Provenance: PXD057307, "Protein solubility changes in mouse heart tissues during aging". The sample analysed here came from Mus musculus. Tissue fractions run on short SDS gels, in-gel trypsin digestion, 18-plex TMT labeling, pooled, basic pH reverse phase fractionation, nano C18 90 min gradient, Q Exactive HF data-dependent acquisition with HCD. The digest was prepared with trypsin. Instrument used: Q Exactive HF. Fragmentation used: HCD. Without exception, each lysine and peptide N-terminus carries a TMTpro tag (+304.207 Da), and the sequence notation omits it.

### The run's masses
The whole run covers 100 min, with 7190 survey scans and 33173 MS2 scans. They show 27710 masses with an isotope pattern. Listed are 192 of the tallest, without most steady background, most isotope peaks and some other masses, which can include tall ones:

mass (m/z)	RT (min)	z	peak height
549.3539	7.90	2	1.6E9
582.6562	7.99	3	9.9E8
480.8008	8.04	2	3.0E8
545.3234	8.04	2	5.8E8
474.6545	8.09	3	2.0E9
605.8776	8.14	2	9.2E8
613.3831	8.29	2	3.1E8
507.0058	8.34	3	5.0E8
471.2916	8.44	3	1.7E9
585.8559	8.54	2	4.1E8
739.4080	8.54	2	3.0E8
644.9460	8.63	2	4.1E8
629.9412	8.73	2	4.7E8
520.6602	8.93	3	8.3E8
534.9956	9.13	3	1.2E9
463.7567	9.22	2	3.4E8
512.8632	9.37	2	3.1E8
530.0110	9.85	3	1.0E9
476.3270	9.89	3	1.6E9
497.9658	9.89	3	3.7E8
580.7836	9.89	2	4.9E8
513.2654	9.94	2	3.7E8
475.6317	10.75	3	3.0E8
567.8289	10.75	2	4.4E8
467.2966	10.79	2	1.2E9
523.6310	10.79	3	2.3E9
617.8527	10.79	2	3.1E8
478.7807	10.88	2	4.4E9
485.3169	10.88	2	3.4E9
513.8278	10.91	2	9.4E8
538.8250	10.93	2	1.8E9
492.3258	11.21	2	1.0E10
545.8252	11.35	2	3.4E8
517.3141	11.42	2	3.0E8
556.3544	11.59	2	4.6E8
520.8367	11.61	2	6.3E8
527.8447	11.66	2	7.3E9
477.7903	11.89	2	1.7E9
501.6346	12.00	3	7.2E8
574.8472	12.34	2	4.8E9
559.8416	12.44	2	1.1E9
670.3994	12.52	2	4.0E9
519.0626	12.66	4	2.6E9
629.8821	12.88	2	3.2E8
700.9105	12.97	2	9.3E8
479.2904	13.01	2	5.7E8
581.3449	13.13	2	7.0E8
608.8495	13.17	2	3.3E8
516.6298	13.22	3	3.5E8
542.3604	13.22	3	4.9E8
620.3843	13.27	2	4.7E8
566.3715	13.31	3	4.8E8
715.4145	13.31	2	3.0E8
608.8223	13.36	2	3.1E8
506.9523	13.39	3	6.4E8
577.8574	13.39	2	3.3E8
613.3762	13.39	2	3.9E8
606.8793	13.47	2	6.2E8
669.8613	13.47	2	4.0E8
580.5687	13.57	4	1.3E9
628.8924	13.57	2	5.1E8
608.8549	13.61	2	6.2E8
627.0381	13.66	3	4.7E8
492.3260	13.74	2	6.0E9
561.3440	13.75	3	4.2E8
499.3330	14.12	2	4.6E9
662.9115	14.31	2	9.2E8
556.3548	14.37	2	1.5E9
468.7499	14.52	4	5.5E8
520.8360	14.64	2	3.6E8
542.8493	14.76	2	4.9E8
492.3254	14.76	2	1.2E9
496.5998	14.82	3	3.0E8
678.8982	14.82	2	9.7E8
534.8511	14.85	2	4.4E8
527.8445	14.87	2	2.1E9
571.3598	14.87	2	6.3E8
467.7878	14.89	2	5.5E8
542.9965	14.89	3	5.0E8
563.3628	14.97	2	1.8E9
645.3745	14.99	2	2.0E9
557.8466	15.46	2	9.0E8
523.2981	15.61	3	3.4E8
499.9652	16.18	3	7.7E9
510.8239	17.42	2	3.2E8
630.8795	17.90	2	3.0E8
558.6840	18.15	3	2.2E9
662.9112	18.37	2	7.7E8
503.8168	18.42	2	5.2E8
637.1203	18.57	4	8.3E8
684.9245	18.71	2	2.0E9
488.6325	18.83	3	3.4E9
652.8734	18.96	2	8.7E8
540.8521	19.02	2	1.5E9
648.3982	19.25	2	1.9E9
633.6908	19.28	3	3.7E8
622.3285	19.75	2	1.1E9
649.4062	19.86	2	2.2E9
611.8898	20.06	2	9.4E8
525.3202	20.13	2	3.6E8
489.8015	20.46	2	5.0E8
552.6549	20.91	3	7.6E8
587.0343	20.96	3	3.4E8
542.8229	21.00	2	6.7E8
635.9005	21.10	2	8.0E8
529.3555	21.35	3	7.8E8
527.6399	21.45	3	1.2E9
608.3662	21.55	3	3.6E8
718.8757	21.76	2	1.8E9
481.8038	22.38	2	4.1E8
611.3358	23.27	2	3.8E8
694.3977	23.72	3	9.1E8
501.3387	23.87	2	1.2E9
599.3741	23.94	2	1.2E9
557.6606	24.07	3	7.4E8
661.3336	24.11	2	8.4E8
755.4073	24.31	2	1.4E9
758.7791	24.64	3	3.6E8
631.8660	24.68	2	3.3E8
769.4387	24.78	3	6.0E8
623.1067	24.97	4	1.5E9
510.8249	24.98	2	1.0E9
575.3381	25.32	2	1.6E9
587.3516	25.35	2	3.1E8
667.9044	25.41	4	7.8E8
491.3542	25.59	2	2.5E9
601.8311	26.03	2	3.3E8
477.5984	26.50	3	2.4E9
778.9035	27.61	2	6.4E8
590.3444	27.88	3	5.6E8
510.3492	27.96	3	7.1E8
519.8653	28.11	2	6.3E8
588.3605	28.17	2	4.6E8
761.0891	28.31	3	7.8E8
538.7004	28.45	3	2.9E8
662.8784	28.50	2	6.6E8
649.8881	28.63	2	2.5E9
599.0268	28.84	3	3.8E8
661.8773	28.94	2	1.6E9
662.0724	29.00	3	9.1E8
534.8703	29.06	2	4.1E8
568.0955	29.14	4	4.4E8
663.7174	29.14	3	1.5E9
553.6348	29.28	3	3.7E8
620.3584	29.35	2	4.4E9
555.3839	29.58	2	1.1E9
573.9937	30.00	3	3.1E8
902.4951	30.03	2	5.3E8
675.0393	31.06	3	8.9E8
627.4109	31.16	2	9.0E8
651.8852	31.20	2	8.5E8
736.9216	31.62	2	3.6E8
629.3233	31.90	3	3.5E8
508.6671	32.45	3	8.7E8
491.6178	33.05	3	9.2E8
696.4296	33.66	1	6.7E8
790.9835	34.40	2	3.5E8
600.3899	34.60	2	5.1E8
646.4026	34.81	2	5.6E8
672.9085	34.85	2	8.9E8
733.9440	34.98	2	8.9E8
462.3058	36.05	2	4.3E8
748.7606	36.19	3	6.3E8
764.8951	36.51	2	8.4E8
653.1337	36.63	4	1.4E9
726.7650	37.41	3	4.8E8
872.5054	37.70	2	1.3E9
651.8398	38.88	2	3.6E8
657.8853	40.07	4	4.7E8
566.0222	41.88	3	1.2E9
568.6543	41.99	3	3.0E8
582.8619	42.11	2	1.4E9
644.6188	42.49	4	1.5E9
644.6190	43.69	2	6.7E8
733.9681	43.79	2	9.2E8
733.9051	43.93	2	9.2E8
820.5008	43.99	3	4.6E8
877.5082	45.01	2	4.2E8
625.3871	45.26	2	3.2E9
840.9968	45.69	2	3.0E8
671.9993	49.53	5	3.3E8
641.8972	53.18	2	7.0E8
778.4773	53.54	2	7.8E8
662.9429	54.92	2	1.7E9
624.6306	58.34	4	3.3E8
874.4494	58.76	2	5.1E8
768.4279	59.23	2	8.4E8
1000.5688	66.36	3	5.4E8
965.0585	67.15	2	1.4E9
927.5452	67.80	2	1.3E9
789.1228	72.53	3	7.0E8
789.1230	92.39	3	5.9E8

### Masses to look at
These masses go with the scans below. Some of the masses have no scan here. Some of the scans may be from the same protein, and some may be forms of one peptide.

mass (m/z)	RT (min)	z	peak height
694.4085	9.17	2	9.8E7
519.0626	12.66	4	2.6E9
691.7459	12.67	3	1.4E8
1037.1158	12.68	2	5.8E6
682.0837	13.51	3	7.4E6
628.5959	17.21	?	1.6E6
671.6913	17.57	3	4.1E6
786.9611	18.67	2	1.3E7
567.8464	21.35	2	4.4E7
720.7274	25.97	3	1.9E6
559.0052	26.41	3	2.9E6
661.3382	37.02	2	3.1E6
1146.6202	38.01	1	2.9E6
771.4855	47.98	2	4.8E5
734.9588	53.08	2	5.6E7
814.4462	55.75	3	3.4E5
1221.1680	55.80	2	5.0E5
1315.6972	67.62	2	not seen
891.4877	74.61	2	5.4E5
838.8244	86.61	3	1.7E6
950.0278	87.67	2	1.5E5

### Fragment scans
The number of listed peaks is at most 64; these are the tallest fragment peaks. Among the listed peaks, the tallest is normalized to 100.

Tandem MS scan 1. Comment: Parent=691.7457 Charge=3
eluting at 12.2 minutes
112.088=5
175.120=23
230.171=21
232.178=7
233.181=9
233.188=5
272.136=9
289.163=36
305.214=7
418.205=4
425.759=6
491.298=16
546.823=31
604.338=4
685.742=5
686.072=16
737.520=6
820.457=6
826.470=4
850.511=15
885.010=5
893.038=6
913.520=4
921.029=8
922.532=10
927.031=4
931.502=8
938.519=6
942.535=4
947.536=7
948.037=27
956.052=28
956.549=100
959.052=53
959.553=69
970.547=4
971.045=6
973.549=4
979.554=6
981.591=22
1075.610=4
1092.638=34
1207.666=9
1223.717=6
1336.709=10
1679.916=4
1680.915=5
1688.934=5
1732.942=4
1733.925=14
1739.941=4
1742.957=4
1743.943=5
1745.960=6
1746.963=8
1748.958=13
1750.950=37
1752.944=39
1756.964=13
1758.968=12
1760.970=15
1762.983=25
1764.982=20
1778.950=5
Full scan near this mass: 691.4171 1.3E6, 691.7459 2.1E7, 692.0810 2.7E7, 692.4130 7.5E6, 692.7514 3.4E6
Candidates, best first: {"KEDIEKENR": 0.99}
Fragment ions: 289.163 y2, 1092.638 y6, 546.823 y6++, 175.120 y1, 981.591 b3, 491.298 b3++, 686.072 p-NH3+++, 850.511 y4, 1336.709 y8, 272.136 y2-NH3, 1207.666 y7, 305.214 whole tag, 425.759 y4++, 1223.717 b5, 979.554 y5, 737.520 b1, 893.038 b7++, 112.088 imm(R-NH3), 685.742 p-H2O+++, 1075.610 y6-NH3, 604.338 y7++, 418.205 y3

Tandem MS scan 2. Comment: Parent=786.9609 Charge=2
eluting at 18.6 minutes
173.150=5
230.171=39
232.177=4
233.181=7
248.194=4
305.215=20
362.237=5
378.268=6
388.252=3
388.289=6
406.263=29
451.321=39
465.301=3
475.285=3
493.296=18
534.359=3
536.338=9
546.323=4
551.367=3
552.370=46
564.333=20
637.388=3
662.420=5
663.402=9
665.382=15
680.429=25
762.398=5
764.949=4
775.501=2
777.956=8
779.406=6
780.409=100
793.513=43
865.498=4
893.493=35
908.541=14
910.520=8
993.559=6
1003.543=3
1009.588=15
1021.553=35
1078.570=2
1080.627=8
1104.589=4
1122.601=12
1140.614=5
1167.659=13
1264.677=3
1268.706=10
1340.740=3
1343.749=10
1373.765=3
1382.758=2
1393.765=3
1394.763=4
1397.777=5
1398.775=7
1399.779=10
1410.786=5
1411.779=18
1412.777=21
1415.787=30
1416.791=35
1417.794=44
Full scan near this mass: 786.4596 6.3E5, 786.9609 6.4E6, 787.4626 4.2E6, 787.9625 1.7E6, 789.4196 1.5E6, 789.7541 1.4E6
Candidates, best first: {"TSATDLQTK": 0.99}
Fragment ions: 780.409 b5, 552.370 y2, 793.513 y4, 451.321 y1, 1021.553 b7, 893.493 b6, 406.263 b1, 680.429 y3, 564.333 b3, 305.215 whole tag, 493.296 b2, 665.382 b4, 1009.588 y6, 908.541 y5, 1167.659 y8, 1122.601 b8, 536.338 a3, 663.402 y3-NH3, 1080.627 y7, 777.956 p-H2O++, 378.268 a1, 993.559 a7, 762.398 b5-H2O, 662.420 y3-H2O, 865.498 a6, 546.323 b3-H2O, 1104.589 b8-H2O, 637.388 a4, 465.301 a2, 475.285 b2-H2O, 1003.543 b7-H2O, 388.252 y4-H2O++, 534.359 y2-H2O, 775.501 y4-H2O

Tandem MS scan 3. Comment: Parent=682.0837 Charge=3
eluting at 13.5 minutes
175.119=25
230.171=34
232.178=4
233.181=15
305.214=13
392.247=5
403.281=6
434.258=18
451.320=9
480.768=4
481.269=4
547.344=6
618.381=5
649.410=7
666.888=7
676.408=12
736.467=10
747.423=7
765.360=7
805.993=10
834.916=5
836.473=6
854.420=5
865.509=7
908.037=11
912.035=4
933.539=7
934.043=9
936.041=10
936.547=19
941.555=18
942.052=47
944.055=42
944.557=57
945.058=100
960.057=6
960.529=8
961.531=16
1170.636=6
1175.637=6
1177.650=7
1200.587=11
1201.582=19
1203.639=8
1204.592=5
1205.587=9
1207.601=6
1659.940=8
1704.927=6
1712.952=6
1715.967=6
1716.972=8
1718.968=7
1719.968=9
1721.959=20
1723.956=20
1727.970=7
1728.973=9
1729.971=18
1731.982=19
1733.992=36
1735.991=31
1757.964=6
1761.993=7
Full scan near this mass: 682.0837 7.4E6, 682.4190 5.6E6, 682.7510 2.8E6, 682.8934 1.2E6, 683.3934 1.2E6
Candidates, best first: {"EIAEKEKER": 0.90}
Fragment ions: 175.119 y1, 434.258 b1, 305.214 whole tag, 676.408 p-NH3+++, 736.467 y3, 805.993 y8++, 747.423 b4, 865.509 y4, 649.410 y5++, 547.344 b2, 618.381 b3

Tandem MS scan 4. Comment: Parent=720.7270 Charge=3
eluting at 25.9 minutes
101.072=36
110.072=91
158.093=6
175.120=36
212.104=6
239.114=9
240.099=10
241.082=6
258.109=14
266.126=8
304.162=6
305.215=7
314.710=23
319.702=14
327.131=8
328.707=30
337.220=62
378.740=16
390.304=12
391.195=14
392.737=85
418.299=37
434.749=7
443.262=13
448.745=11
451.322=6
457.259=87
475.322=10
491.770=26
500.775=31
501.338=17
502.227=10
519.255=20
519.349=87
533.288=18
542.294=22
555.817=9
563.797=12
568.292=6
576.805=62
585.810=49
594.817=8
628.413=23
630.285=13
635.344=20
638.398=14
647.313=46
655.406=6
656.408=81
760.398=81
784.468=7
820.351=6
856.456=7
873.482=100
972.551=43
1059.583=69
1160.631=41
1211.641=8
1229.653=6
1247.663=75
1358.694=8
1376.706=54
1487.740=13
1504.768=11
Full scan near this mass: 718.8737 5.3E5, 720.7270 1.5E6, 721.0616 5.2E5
Candidates, best first: {"ITHQESTSVLLQQSER": 0.99}
Fragment ions: 873.482 y7, 110.072 imm(H), 519.349 b2, 457.259 b5++, 392.737 b4++, 656.408 b3, 760.398 y6, 1247.663 y11, 1059.583 y9, 1376.706 y12, 585.810 b8-H2O++, 647.313 y5, 972.551 y8, 1160.631 y10, 418.299 b1, 101.072 imm(Q), 175.120 y1, 500.775 b6++, 328.707 b3++, 491.770 b6-H2O++, 628.413 a3, 542.294 b7-H2O++, 519.255 y4, 635.344 b9-H2O++, 501.338 b2-H2O, 258.109 QE internal, 319.702 b3-H2O++, 638.398 b3-H2O, 391.195 y3, 630.285 y5-NH3, 1487.740 y13-NH3, 390.304 a1, 1504.768 y13, 448.745 b5-NH3++, 240.099 QE-H2O internal, 502.227 y4-NH3, 239.114 TH internal, 1358.694 y12-H2O, 266.126 HQ internal, 594.817 b8++, 784.468 b4, 856.456 y7-NH3, 305.215 whole tag, 158.093 y1-NH3, 304.162 y2, 1229.653 y11-H2O

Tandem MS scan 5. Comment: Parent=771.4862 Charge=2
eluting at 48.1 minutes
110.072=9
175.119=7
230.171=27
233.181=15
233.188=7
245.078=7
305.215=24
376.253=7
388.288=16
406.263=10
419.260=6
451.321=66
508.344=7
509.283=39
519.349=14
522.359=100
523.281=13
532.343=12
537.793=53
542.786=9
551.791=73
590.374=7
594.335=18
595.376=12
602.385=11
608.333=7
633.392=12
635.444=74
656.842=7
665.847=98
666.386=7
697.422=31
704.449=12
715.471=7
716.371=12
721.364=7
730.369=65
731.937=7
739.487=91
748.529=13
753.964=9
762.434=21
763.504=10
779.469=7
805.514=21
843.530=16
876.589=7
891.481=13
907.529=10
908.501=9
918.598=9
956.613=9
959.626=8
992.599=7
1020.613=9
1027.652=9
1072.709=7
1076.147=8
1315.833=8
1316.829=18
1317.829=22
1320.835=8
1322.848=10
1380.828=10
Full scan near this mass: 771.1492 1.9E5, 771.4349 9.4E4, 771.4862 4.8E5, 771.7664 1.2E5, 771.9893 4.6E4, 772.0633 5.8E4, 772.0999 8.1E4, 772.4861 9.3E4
Candidates, best first: {"TLM(+15.99)LQIAK": 0.99}
Fragment ions: 522.359 y2, 739.487 p-CH4SO++, 635.444 y3, 451.321 y1, 305.215 whole tag, 843.530 b5-CH4SO, 519.349 b2, 602.385 b3-CH4SO, 763.504 y4, 406.263 b1, 907.529 b5, 1020.613 b6, 1027.652 b7-CH4SO, 956.613 b6-CH4SO, 959.626 y6-CH4SO, 1072.709 y7-CH4SO, 715.471 b4-CH4SO, 876.589 y5, 666.386 b3, 779.469 b4

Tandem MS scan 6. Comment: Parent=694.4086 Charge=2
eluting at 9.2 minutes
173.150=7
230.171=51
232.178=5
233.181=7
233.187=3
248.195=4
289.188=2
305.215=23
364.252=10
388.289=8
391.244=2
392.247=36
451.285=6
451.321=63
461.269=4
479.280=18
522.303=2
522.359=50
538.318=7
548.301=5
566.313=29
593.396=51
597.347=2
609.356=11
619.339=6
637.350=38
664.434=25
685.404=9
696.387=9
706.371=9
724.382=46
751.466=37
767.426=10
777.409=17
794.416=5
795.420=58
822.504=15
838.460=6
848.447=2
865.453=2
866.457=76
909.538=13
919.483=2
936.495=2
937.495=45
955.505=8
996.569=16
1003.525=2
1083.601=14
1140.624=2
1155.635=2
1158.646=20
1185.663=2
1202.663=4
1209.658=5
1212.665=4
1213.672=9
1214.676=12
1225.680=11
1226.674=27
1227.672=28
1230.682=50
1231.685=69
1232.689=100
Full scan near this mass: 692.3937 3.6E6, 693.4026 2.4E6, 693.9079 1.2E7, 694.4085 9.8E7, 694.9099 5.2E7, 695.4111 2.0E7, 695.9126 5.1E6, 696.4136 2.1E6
Candidates, best first: {"SSSASVGGK": 0.60, "SSSSAVGGK": 0.05, "none of these": 0.35}
These differ by one swap of neighbours.
Fragment ions, assuming the first: 451.321 y1, 724.382 b5, 937.495 b8, 637.350 b4, 751.466 y5, 392.247 b1, 566.313 b3, 664.434 y4, 305.215 whole tag, 479.280 b2, 996.569 y8, 822.504 y6, 909.538 y7, 609.356 a4, 364.252 a1, 696.387 a5, 706.371 b5-H2O, 685.404 p-H2O++, 538.318 a3, 451.285 a2, 619.339 b4-H2O, 548.301 b3-H2O, 461.269 b2-H2O, 919.483 b8-H2O

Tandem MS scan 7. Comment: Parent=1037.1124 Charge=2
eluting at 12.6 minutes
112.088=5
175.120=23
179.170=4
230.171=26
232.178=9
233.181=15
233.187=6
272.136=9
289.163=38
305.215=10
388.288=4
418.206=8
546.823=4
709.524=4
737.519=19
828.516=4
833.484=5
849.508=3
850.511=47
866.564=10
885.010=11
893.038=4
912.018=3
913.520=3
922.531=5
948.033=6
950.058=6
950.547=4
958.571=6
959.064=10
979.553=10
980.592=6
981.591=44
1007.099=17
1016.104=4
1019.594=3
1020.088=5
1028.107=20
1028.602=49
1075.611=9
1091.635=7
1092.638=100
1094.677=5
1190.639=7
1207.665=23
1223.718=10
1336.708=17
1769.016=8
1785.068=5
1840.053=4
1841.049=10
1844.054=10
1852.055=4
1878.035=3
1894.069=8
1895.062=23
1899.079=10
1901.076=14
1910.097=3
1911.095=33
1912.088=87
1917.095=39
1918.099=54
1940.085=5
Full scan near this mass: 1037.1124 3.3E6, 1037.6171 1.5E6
The same neutral mass as scan 1, in a different charge state and at about the same time. The peaks in common include scan 1's y2, y3, y4, y5, y6, y6++, y7 and y8.
Candidates, best first: {"KEDIEKENR": 0.99}
Fragment ions: 1092.638 y6, 1028.602 p-NH3++, 850.511 y4, 981.591 b3, 289.163 y2, 175.120 y1, 1207.665 y7, 1028.107 p-H2O++, 737.519 b1, 1336.708 y8, 1223.718 b5, 305.215 whole tag, 979.553 y5, 866.564 b2, 272.136 y2-NH3, 1075.611 y6-NH3, 418.206 y3, 1190.639 y7-NH3, 950.058 b8++, 1094.677 b4, 833.484 y4-NH3, 1785.068 b7, 112.088 imm(R-NH3), 709.524 a1, 546.823 y6++, 828.516 b6++, 893.038 b7++

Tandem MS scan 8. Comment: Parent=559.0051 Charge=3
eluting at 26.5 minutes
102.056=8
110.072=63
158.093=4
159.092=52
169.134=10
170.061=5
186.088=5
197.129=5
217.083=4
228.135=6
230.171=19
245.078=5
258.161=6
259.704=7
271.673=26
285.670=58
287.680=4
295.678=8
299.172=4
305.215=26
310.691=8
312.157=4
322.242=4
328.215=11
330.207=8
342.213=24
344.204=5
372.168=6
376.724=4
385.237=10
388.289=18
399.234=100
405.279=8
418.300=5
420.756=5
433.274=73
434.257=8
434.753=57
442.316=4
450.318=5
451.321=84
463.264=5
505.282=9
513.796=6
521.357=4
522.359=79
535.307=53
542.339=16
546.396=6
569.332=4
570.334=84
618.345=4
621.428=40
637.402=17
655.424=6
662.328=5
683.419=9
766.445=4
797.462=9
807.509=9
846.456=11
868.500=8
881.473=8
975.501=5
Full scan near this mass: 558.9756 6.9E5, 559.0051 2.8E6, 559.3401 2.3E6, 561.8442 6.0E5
Candidates, best first: {"QHINAWVAK": 0.99}
Fragment ions: 399.234 b4++, 570.334 b2, 451.321 y1, 522.359 y2, 433.274 b1, 110.072 imm(H), 285.670 b2++, 434.753 b5++, 159.092 imm(W), 621.428 y3, 305.215 whole tag, 342.213 b3++, 542.339 a2, 807.509 y4, 797.462 b4, 683.419 b3, 405.279 a1, 868.500 b5, 372.168 NAW internal, 228.135 IN internal, 655.424 a3, 186.088 NA internal, 158.093 NA-CO internal, 299.172 INA internal

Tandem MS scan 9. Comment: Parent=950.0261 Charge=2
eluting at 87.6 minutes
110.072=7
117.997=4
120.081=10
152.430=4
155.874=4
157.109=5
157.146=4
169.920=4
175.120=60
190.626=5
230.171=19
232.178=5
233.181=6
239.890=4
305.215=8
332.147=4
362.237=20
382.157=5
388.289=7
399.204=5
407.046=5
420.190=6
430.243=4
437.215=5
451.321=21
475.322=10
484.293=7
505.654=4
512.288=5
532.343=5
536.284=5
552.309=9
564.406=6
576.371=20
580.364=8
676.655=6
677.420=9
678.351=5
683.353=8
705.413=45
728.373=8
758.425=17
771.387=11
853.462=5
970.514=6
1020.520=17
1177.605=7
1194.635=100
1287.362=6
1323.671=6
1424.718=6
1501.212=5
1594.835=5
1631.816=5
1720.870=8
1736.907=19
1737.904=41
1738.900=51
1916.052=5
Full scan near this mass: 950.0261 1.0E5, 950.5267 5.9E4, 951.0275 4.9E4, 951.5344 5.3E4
Candidates, best first: {"GITEPPFGIFVFDR": 0.99}
Fragment ions: 1194.635 y10, 175.120 y1, 705.413 b4, 362.237 b1, 576.371 b3, 120.081 imm(F), 475.322 b2, 677.420 a4, 683.353 y5, 305.215 whole tag, 1177.605 y10-NH3, 1323.671 y11, 420.190 y3-NH3, 1424.718 y12, 437.215 y3, 512.288 PPFGI internal, 399.204 PPFG internal, 853.462 y7, 536.284 y4, 157.109 y1-H2O

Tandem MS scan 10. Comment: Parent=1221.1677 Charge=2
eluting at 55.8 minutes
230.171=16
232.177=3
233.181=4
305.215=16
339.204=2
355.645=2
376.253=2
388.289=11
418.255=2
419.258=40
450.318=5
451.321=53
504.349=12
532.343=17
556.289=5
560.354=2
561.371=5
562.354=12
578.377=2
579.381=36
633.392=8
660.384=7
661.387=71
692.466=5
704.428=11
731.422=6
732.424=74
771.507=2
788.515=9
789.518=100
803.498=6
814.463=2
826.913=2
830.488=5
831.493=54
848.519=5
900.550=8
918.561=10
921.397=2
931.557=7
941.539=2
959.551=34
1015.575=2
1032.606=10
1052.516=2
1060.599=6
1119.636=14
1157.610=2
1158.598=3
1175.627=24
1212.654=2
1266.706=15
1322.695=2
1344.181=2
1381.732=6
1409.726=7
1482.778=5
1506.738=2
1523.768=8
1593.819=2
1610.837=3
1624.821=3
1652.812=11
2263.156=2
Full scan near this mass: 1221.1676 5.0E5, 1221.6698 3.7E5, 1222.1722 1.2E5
Candidates, best first: {"NLEAVQTDFSNEPLQK": 0.99}
Fragment ions: 789.518 y4, 732.424 b4, 661.387 b3, 831.493 b5, 451.321 y1, 419.258 b1, 579.381 y2, 959.551 b6, 1175.627 b8, 532.343 b2, 305.215 whole tag, 1266.706 y8, 1119.636 y7, 504.349 a2, 562.354 y2-NH3, 1652.812 b12, 704.428 a4, 918.561 y5, 1032.606 y6, 900.550 y5-H2O, 633.392 a3, 1523.768 b11, 931.557 a6, 1409.726 b10, 1381.732 y9, 1060.599 b7, 803.498 a5, 692.466 y3, 561.371 y2-H2O, 1482.778 y10, 1610.837 y11, 1158.598 b8-NH3, 1624.821 a12, 339.204 PLQ internal, 1212.654 p-NH3++, 771.507 y4-H2O, 1506.738 b11-NH3, 1322.695 b9, 1593.819 y11-NH3, 814.463 b5-NH3, 1157.610 b8-H2O, 1015.575 y6-NH3, 941.539 b6-H2O

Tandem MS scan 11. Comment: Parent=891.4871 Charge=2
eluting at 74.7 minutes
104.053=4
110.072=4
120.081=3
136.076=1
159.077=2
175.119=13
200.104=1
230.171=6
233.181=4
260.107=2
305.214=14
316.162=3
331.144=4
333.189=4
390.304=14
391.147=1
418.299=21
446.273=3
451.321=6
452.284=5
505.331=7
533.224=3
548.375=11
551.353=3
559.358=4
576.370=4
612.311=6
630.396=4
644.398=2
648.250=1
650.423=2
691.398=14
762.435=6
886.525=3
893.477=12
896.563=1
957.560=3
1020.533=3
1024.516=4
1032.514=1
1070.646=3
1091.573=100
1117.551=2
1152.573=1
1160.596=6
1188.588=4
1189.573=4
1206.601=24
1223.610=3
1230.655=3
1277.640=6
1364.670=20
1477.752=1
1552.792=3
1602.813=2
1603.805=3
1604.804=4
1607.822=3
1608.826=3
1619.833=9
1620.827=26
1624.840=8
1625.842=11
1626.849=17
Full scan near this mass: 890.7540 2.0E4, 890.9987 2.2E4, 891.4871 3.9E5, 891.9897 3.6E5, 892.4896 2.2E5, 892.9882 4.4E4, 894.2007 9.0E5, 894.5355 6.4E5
Candidates, best first: {"ISADAMMQALLGTR": 0.99}
Fragment ions: 1091.573 y10, 1206.601 y11, 418.299 b1, 1364.670 y13, 691.398 b4, 390.304 a1, 305.214 whole tag, 175.119 y1, 893.477 b6, 548.375 a3, 505.331 b2, 1277.640 y12, 762.435 b5, 559.358 y5, 1024.516 b7, 1188.588 y11-H2O, 331.144 MQA internal, 576.370 b3, 1189.573 y11-NH3, 104.053 imm(M), 630.396 y6, 333.189 y3, 1020.533 y9, 1223.610 b9, 446.273 y4, 316.162 y3-NH3, 260.107 MQ internal, 159.077 SA internal, 391.147 MMQ internal, 1152.573 b8, 200.104 QA internal

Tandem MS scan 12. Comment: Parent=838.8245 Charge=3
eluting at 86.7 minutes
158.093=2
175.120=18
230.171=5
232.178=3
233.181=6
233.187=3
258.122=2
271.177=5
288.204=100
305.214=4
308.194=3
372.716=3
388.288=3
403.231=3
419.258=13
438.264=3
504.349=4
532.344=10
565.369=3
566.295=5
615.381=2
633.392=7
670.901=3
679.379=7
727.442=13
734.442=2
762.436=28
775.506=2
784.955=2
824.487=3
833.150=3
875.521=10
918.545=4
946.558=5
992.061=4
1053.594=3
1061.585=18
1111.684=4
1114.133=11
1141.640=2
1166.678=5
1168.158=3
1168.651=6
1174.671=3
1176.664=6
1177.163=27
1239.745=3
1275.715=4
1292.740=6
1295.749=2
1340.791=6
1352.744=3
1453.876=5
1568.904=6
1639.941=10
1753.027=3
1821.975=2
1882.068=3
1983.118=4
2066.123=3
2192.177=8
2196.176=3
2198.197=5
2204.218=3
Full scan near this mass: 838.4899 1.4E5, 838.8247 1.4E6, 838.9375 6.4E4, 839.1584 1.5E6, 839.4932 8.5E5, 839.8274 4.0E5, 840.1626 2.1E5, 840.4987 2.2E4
Candidates, best first: {"NITEIADLTQKIYDLR": 0.99}
Fragment ions: 288.204 y2, 762.436 b4, 1061.585 b7, 175.120 y1, 419.258 b1, 727.442 y9++, 1114.133 b14++, 532.344 b2, 1639.941 y11, 875.521 b5, 633.392 b3, 679.379 y5, 1568.904 y10, 1340.791 y8, 946.558 b6, 1453.876 y9, 271.177 y2-NH3, 566.295 y4, 504.349 a2, 1983.118 y14, 918.545 b11++, 992.061 y14++, 1111.684 y6, 305.214 whole tag, 1275.715 b9, 1753.027 y12, 833.150 p-NH3+++, 670.901 y8++, 403.231 y3, 1174.671 b8, 1239.745 y7, 824.487 KIYD internal, 1882.068 y13, 615.381 b3-H2O, 734.442 a4, 158.093 y1-NH3, 784.955 y10++, 775.506 LTQK internal

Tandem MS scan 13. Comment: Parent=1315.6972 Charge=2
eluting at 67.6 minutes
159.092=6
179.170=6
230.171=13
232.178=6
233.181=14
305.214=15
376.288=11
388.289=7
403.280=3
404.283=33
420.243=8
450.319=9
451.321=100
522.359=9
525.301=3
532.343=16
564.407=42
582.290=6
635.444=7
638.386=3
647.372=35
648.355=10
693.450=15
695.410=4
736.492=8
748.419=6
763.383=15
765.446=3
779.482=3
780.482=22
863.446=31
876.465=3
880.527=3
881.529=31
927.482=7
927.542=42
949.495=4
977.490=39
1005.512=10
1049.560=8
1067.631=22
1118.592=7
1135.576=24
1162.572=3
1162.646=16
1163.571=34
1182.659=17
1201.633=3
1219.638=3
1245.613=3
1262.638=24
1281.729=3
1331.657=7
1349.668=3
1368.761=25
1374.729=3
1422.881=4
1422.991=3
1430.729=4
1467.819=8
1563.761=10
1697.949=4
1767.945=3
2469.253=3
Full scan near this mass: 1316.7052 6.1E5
Candidates, best first: {"VQDTDNWVSVDSVTSEIK": 0.99}
Fragment ions: 451.321 y1, 564.407 y2, 977.490 b6, 647.372 b3, 1163.571 b7, 404.283 b1, 863.446 b5, 881.529 y5, 1368.761 y10, 1135.576 a7, 1262.638 b8, 1067.631 y7, 780.482 y4, 1182.659 y8, 532.343 b2, 305.214 whole tag, 693.450 y3, 376.288 a1, 1563.761 b11, 1467.819 y11, 1331.657 b9-H2O, 159.092 imm(W), 748.419 b4, 949.495 a6, 1430.729 b10-H2O, 1349.668 b9, 1281.729 y9, 1767.945 y13, 1245.613 b8-NH3

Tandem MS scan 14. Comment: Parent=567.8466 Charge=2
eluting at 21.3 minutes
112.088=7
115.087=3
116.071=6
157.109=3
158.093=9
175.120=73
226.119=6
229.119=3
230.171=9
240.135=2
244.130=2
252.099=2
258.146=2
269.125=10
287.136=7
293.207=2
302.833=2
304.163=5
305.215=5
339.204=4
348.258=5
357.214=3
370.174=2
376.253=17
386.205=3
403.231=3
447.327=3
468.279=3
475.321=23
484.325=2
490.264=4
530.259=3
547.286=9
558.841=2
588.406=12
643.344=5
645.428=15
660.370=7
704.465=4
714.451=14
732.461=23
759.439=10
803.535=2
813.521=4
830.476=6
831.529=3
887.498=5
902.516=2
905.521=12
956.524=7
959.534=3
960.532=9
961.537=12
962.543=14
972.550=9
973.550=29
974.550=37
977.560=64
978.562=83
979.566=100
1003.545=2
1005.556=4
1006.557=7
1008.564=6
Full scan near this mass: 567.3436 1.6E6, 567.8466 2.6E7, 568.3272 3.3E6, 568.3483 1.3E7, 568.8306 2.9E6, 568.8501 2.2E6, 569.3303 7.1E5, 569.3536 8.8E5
Candidates, best first: {"AVLGSVER": 0.99}
Fragment ions: 175.120 y1, 475.321 b2, 732.461 b5, 376.253 b1, 645.428 b4, 714.451 b5-H2O, 588.406 b3, 759.439 y7, 158.093 y1-NH3, 547.286 y5, 287.136 y2-NH3, 660.370 y6, 112.088 imm(R-NH3), 226.119 GSV-H2O internal, 348.258 a1, 643.344 y6-NH3, 304.163 y2, 305.215 whole tag, 813.521 b6-H2O, 704.465 a5, 490.264 y4, 357.214 VLGS internal, 447.327 a2, 157.109 y1-H2O, 386.205 y3-NH3, 831.529 b6, 403.231 y3, 530.259 y5-NH3, 558.841 p-H2O++, 240.135 LGS-H2O internal, 244.130 GSV internal, 803.535 a6, 258.146 LGS internal

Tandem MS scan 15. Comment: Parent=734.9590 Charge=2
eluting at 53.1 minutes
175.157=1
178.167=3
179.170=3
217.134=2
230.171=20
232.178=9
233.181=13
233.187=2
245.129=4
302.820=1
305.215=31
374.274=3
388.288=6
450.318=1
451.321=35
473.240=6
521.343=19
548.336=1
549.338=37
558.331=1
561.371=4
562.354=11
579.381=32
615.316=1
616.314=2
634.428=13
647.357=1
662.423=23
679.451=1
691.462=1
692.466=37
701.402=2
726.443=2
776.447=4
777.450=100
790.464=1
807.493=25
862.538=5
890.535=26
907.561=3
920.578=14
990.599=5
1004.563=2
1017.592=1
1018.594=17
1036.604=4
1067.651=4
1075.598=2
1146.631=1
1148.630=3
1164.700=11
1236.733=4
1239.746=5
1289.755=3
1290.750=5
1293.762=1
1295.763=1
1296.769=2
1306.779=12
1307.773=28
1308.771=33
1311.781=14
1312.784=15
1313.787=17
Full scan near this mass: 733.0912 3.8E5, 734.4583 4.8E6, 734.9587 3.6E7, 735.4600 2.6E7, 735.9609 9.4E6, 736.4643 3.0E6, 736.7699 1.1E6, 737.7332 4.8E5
Candidates, best first: {"PFLDIQK": 0.99}
Fragment ions: 777.450 b4, 692.466 y3, 549.338 b2, 451.321 y1, 579.381 y2, 305.215 whole tag, 890.535 b5, 807.493 y4, 662.423 b3, 521.343 a2, 1018.594 b6, 920.578 y5, 634.428 a3, 562.354 y2-NH3, 862.538 a5, 990.599 a6, 1067.651 y6, 561.371 y2-H2O, 374.274 a1, 726.443 p-NH3++, 790.464 y4-NH3

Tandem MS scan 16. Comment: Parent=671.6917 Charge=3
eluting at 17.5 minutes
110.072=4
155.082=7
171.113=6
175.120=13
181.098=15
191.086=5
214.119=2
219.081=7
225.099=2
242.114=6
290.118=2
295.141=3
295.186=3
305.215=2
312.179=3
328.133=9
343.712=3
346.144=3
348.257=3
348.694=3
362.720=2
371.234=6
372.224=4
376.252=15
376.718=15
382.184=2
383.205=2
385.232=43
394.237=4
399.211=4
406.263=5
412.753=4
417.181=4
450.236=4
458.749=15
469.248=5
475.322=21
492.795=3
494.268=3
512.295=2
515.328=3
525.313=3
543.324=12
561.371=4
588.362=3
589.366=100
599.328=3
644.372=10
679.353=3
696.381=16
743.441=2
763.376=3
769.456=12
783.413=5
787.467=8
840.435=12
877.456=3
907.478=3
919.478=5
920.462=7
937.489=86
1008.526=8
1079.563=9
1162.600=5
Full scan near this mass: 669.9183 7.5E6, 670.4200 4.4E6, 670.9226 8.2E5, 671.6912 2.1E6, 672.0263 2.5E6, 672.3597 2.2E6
Candidates, best first: {"AVNPTM(+15.99)AAPGSPSLSHR": 0.99}
Fragment ions: 589.366 b3, 937.489 y9, 475.322 b2, 696.381 y6, 376.252 b1, 175.120 y1, 840.435 y8, 769.456 b5-H2O, 1079.563 y11, 328.133 PTM(+15.99)-H2O internal, 787.467 b5, 1008.526 y10, 920.462 y9-NH3, 155.082 PG internal, 219.081 M(+15.99)A internal, 242.114 PGS internal, 1162.600 y12-CH4SO, 919.478 y9-H2O, 469.248 y9++, 783.413 y7, 191.086 M(+15.99)A-CO internal, 561.371 a3, 110.072 imm(H), 399.211 y3, 417.181 PTM(+15.99)A internal, 599.328 y5, 346.144 PTM(+15.99) internal, 312.179 y2, 348.694 y6++, 348.257 a1, 679.353 y6-NH3, 305.215 whole tag, 382.184 y3-NH3, 290.118 M(+15.99)AA internal, 512.295 y4, 214.119 VN internal, 383.205 y7-H2O++, 225.099 SH internal

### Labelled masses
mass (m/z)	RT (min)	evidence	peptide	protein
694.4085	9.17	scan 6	SSSASVGGK (uncertain)	-
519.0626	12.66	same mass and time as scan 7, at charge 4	KEDIEKENR	Tnni3
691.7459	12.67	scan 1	KEDIEKENR	Tnni3
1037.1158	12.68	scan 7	KEDIEKENR	Tnni3
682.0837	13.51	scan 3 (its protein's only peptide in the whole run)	EIAEKEKER	Rdx (rests on one peptide)
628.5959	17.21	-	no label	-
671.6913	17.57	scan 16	AVNPTM(+15.99)AAPGSPSLSHR	Tns1
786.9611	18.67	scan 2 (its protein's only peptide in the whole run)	TSATDLQTK	Bpnt1 (rests on one peptide)
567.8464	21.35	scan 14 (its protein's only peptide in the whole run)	AVLGSVER	Tars2 (rests on one peptide)
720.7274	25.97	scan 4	ITHQESTSVLLQQSER	Dsg2
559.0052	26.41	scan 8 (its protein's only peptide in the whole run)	QHINAWVAK	Serpinb6e (rests on one peptide)
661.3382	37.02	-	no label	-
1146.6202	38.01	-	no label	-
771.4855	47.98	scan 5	TLM(+15.99)LQIAK	Tnni3
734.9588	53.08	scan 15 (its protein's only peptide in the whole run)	PFLDIQK	Ndufs5 (rests on one peptide)
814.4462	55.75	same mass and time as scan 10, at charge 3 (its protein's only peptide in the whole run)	NLEAVQTDFSNEPLQK	Preb (rests on one peptide)
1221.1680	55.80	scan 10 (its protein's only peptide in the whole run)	NLEAVQTDFSNEPLQK	Preb (rests on one peptide)
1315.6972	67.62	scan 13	VQDTDNWVSVDSVTSEIK	Dsg2
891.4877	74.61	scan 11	ISADAMMQALLGTR	Tnni3
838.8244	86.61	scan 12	NITEIADLTQKIYDLR	Tnni3
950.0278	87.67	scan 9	GITEPPFGIFVFDR	Dsg2

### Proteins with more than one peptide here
- Scans 1, 5, 7, 11 and 12: 4 peptides of Troponin I, cardiac muscle (Tnni3, P48787). These scans cover residues 52-59, 122-137, 150-163 and 179-187 of its 211 residues.
- Scans 4, 9 and 13: 3 peptides of Desmoglein-2 (Dsg2, O55111). These scans cover residues 98-111, 436-453 and 551-566 of its 1122 residues.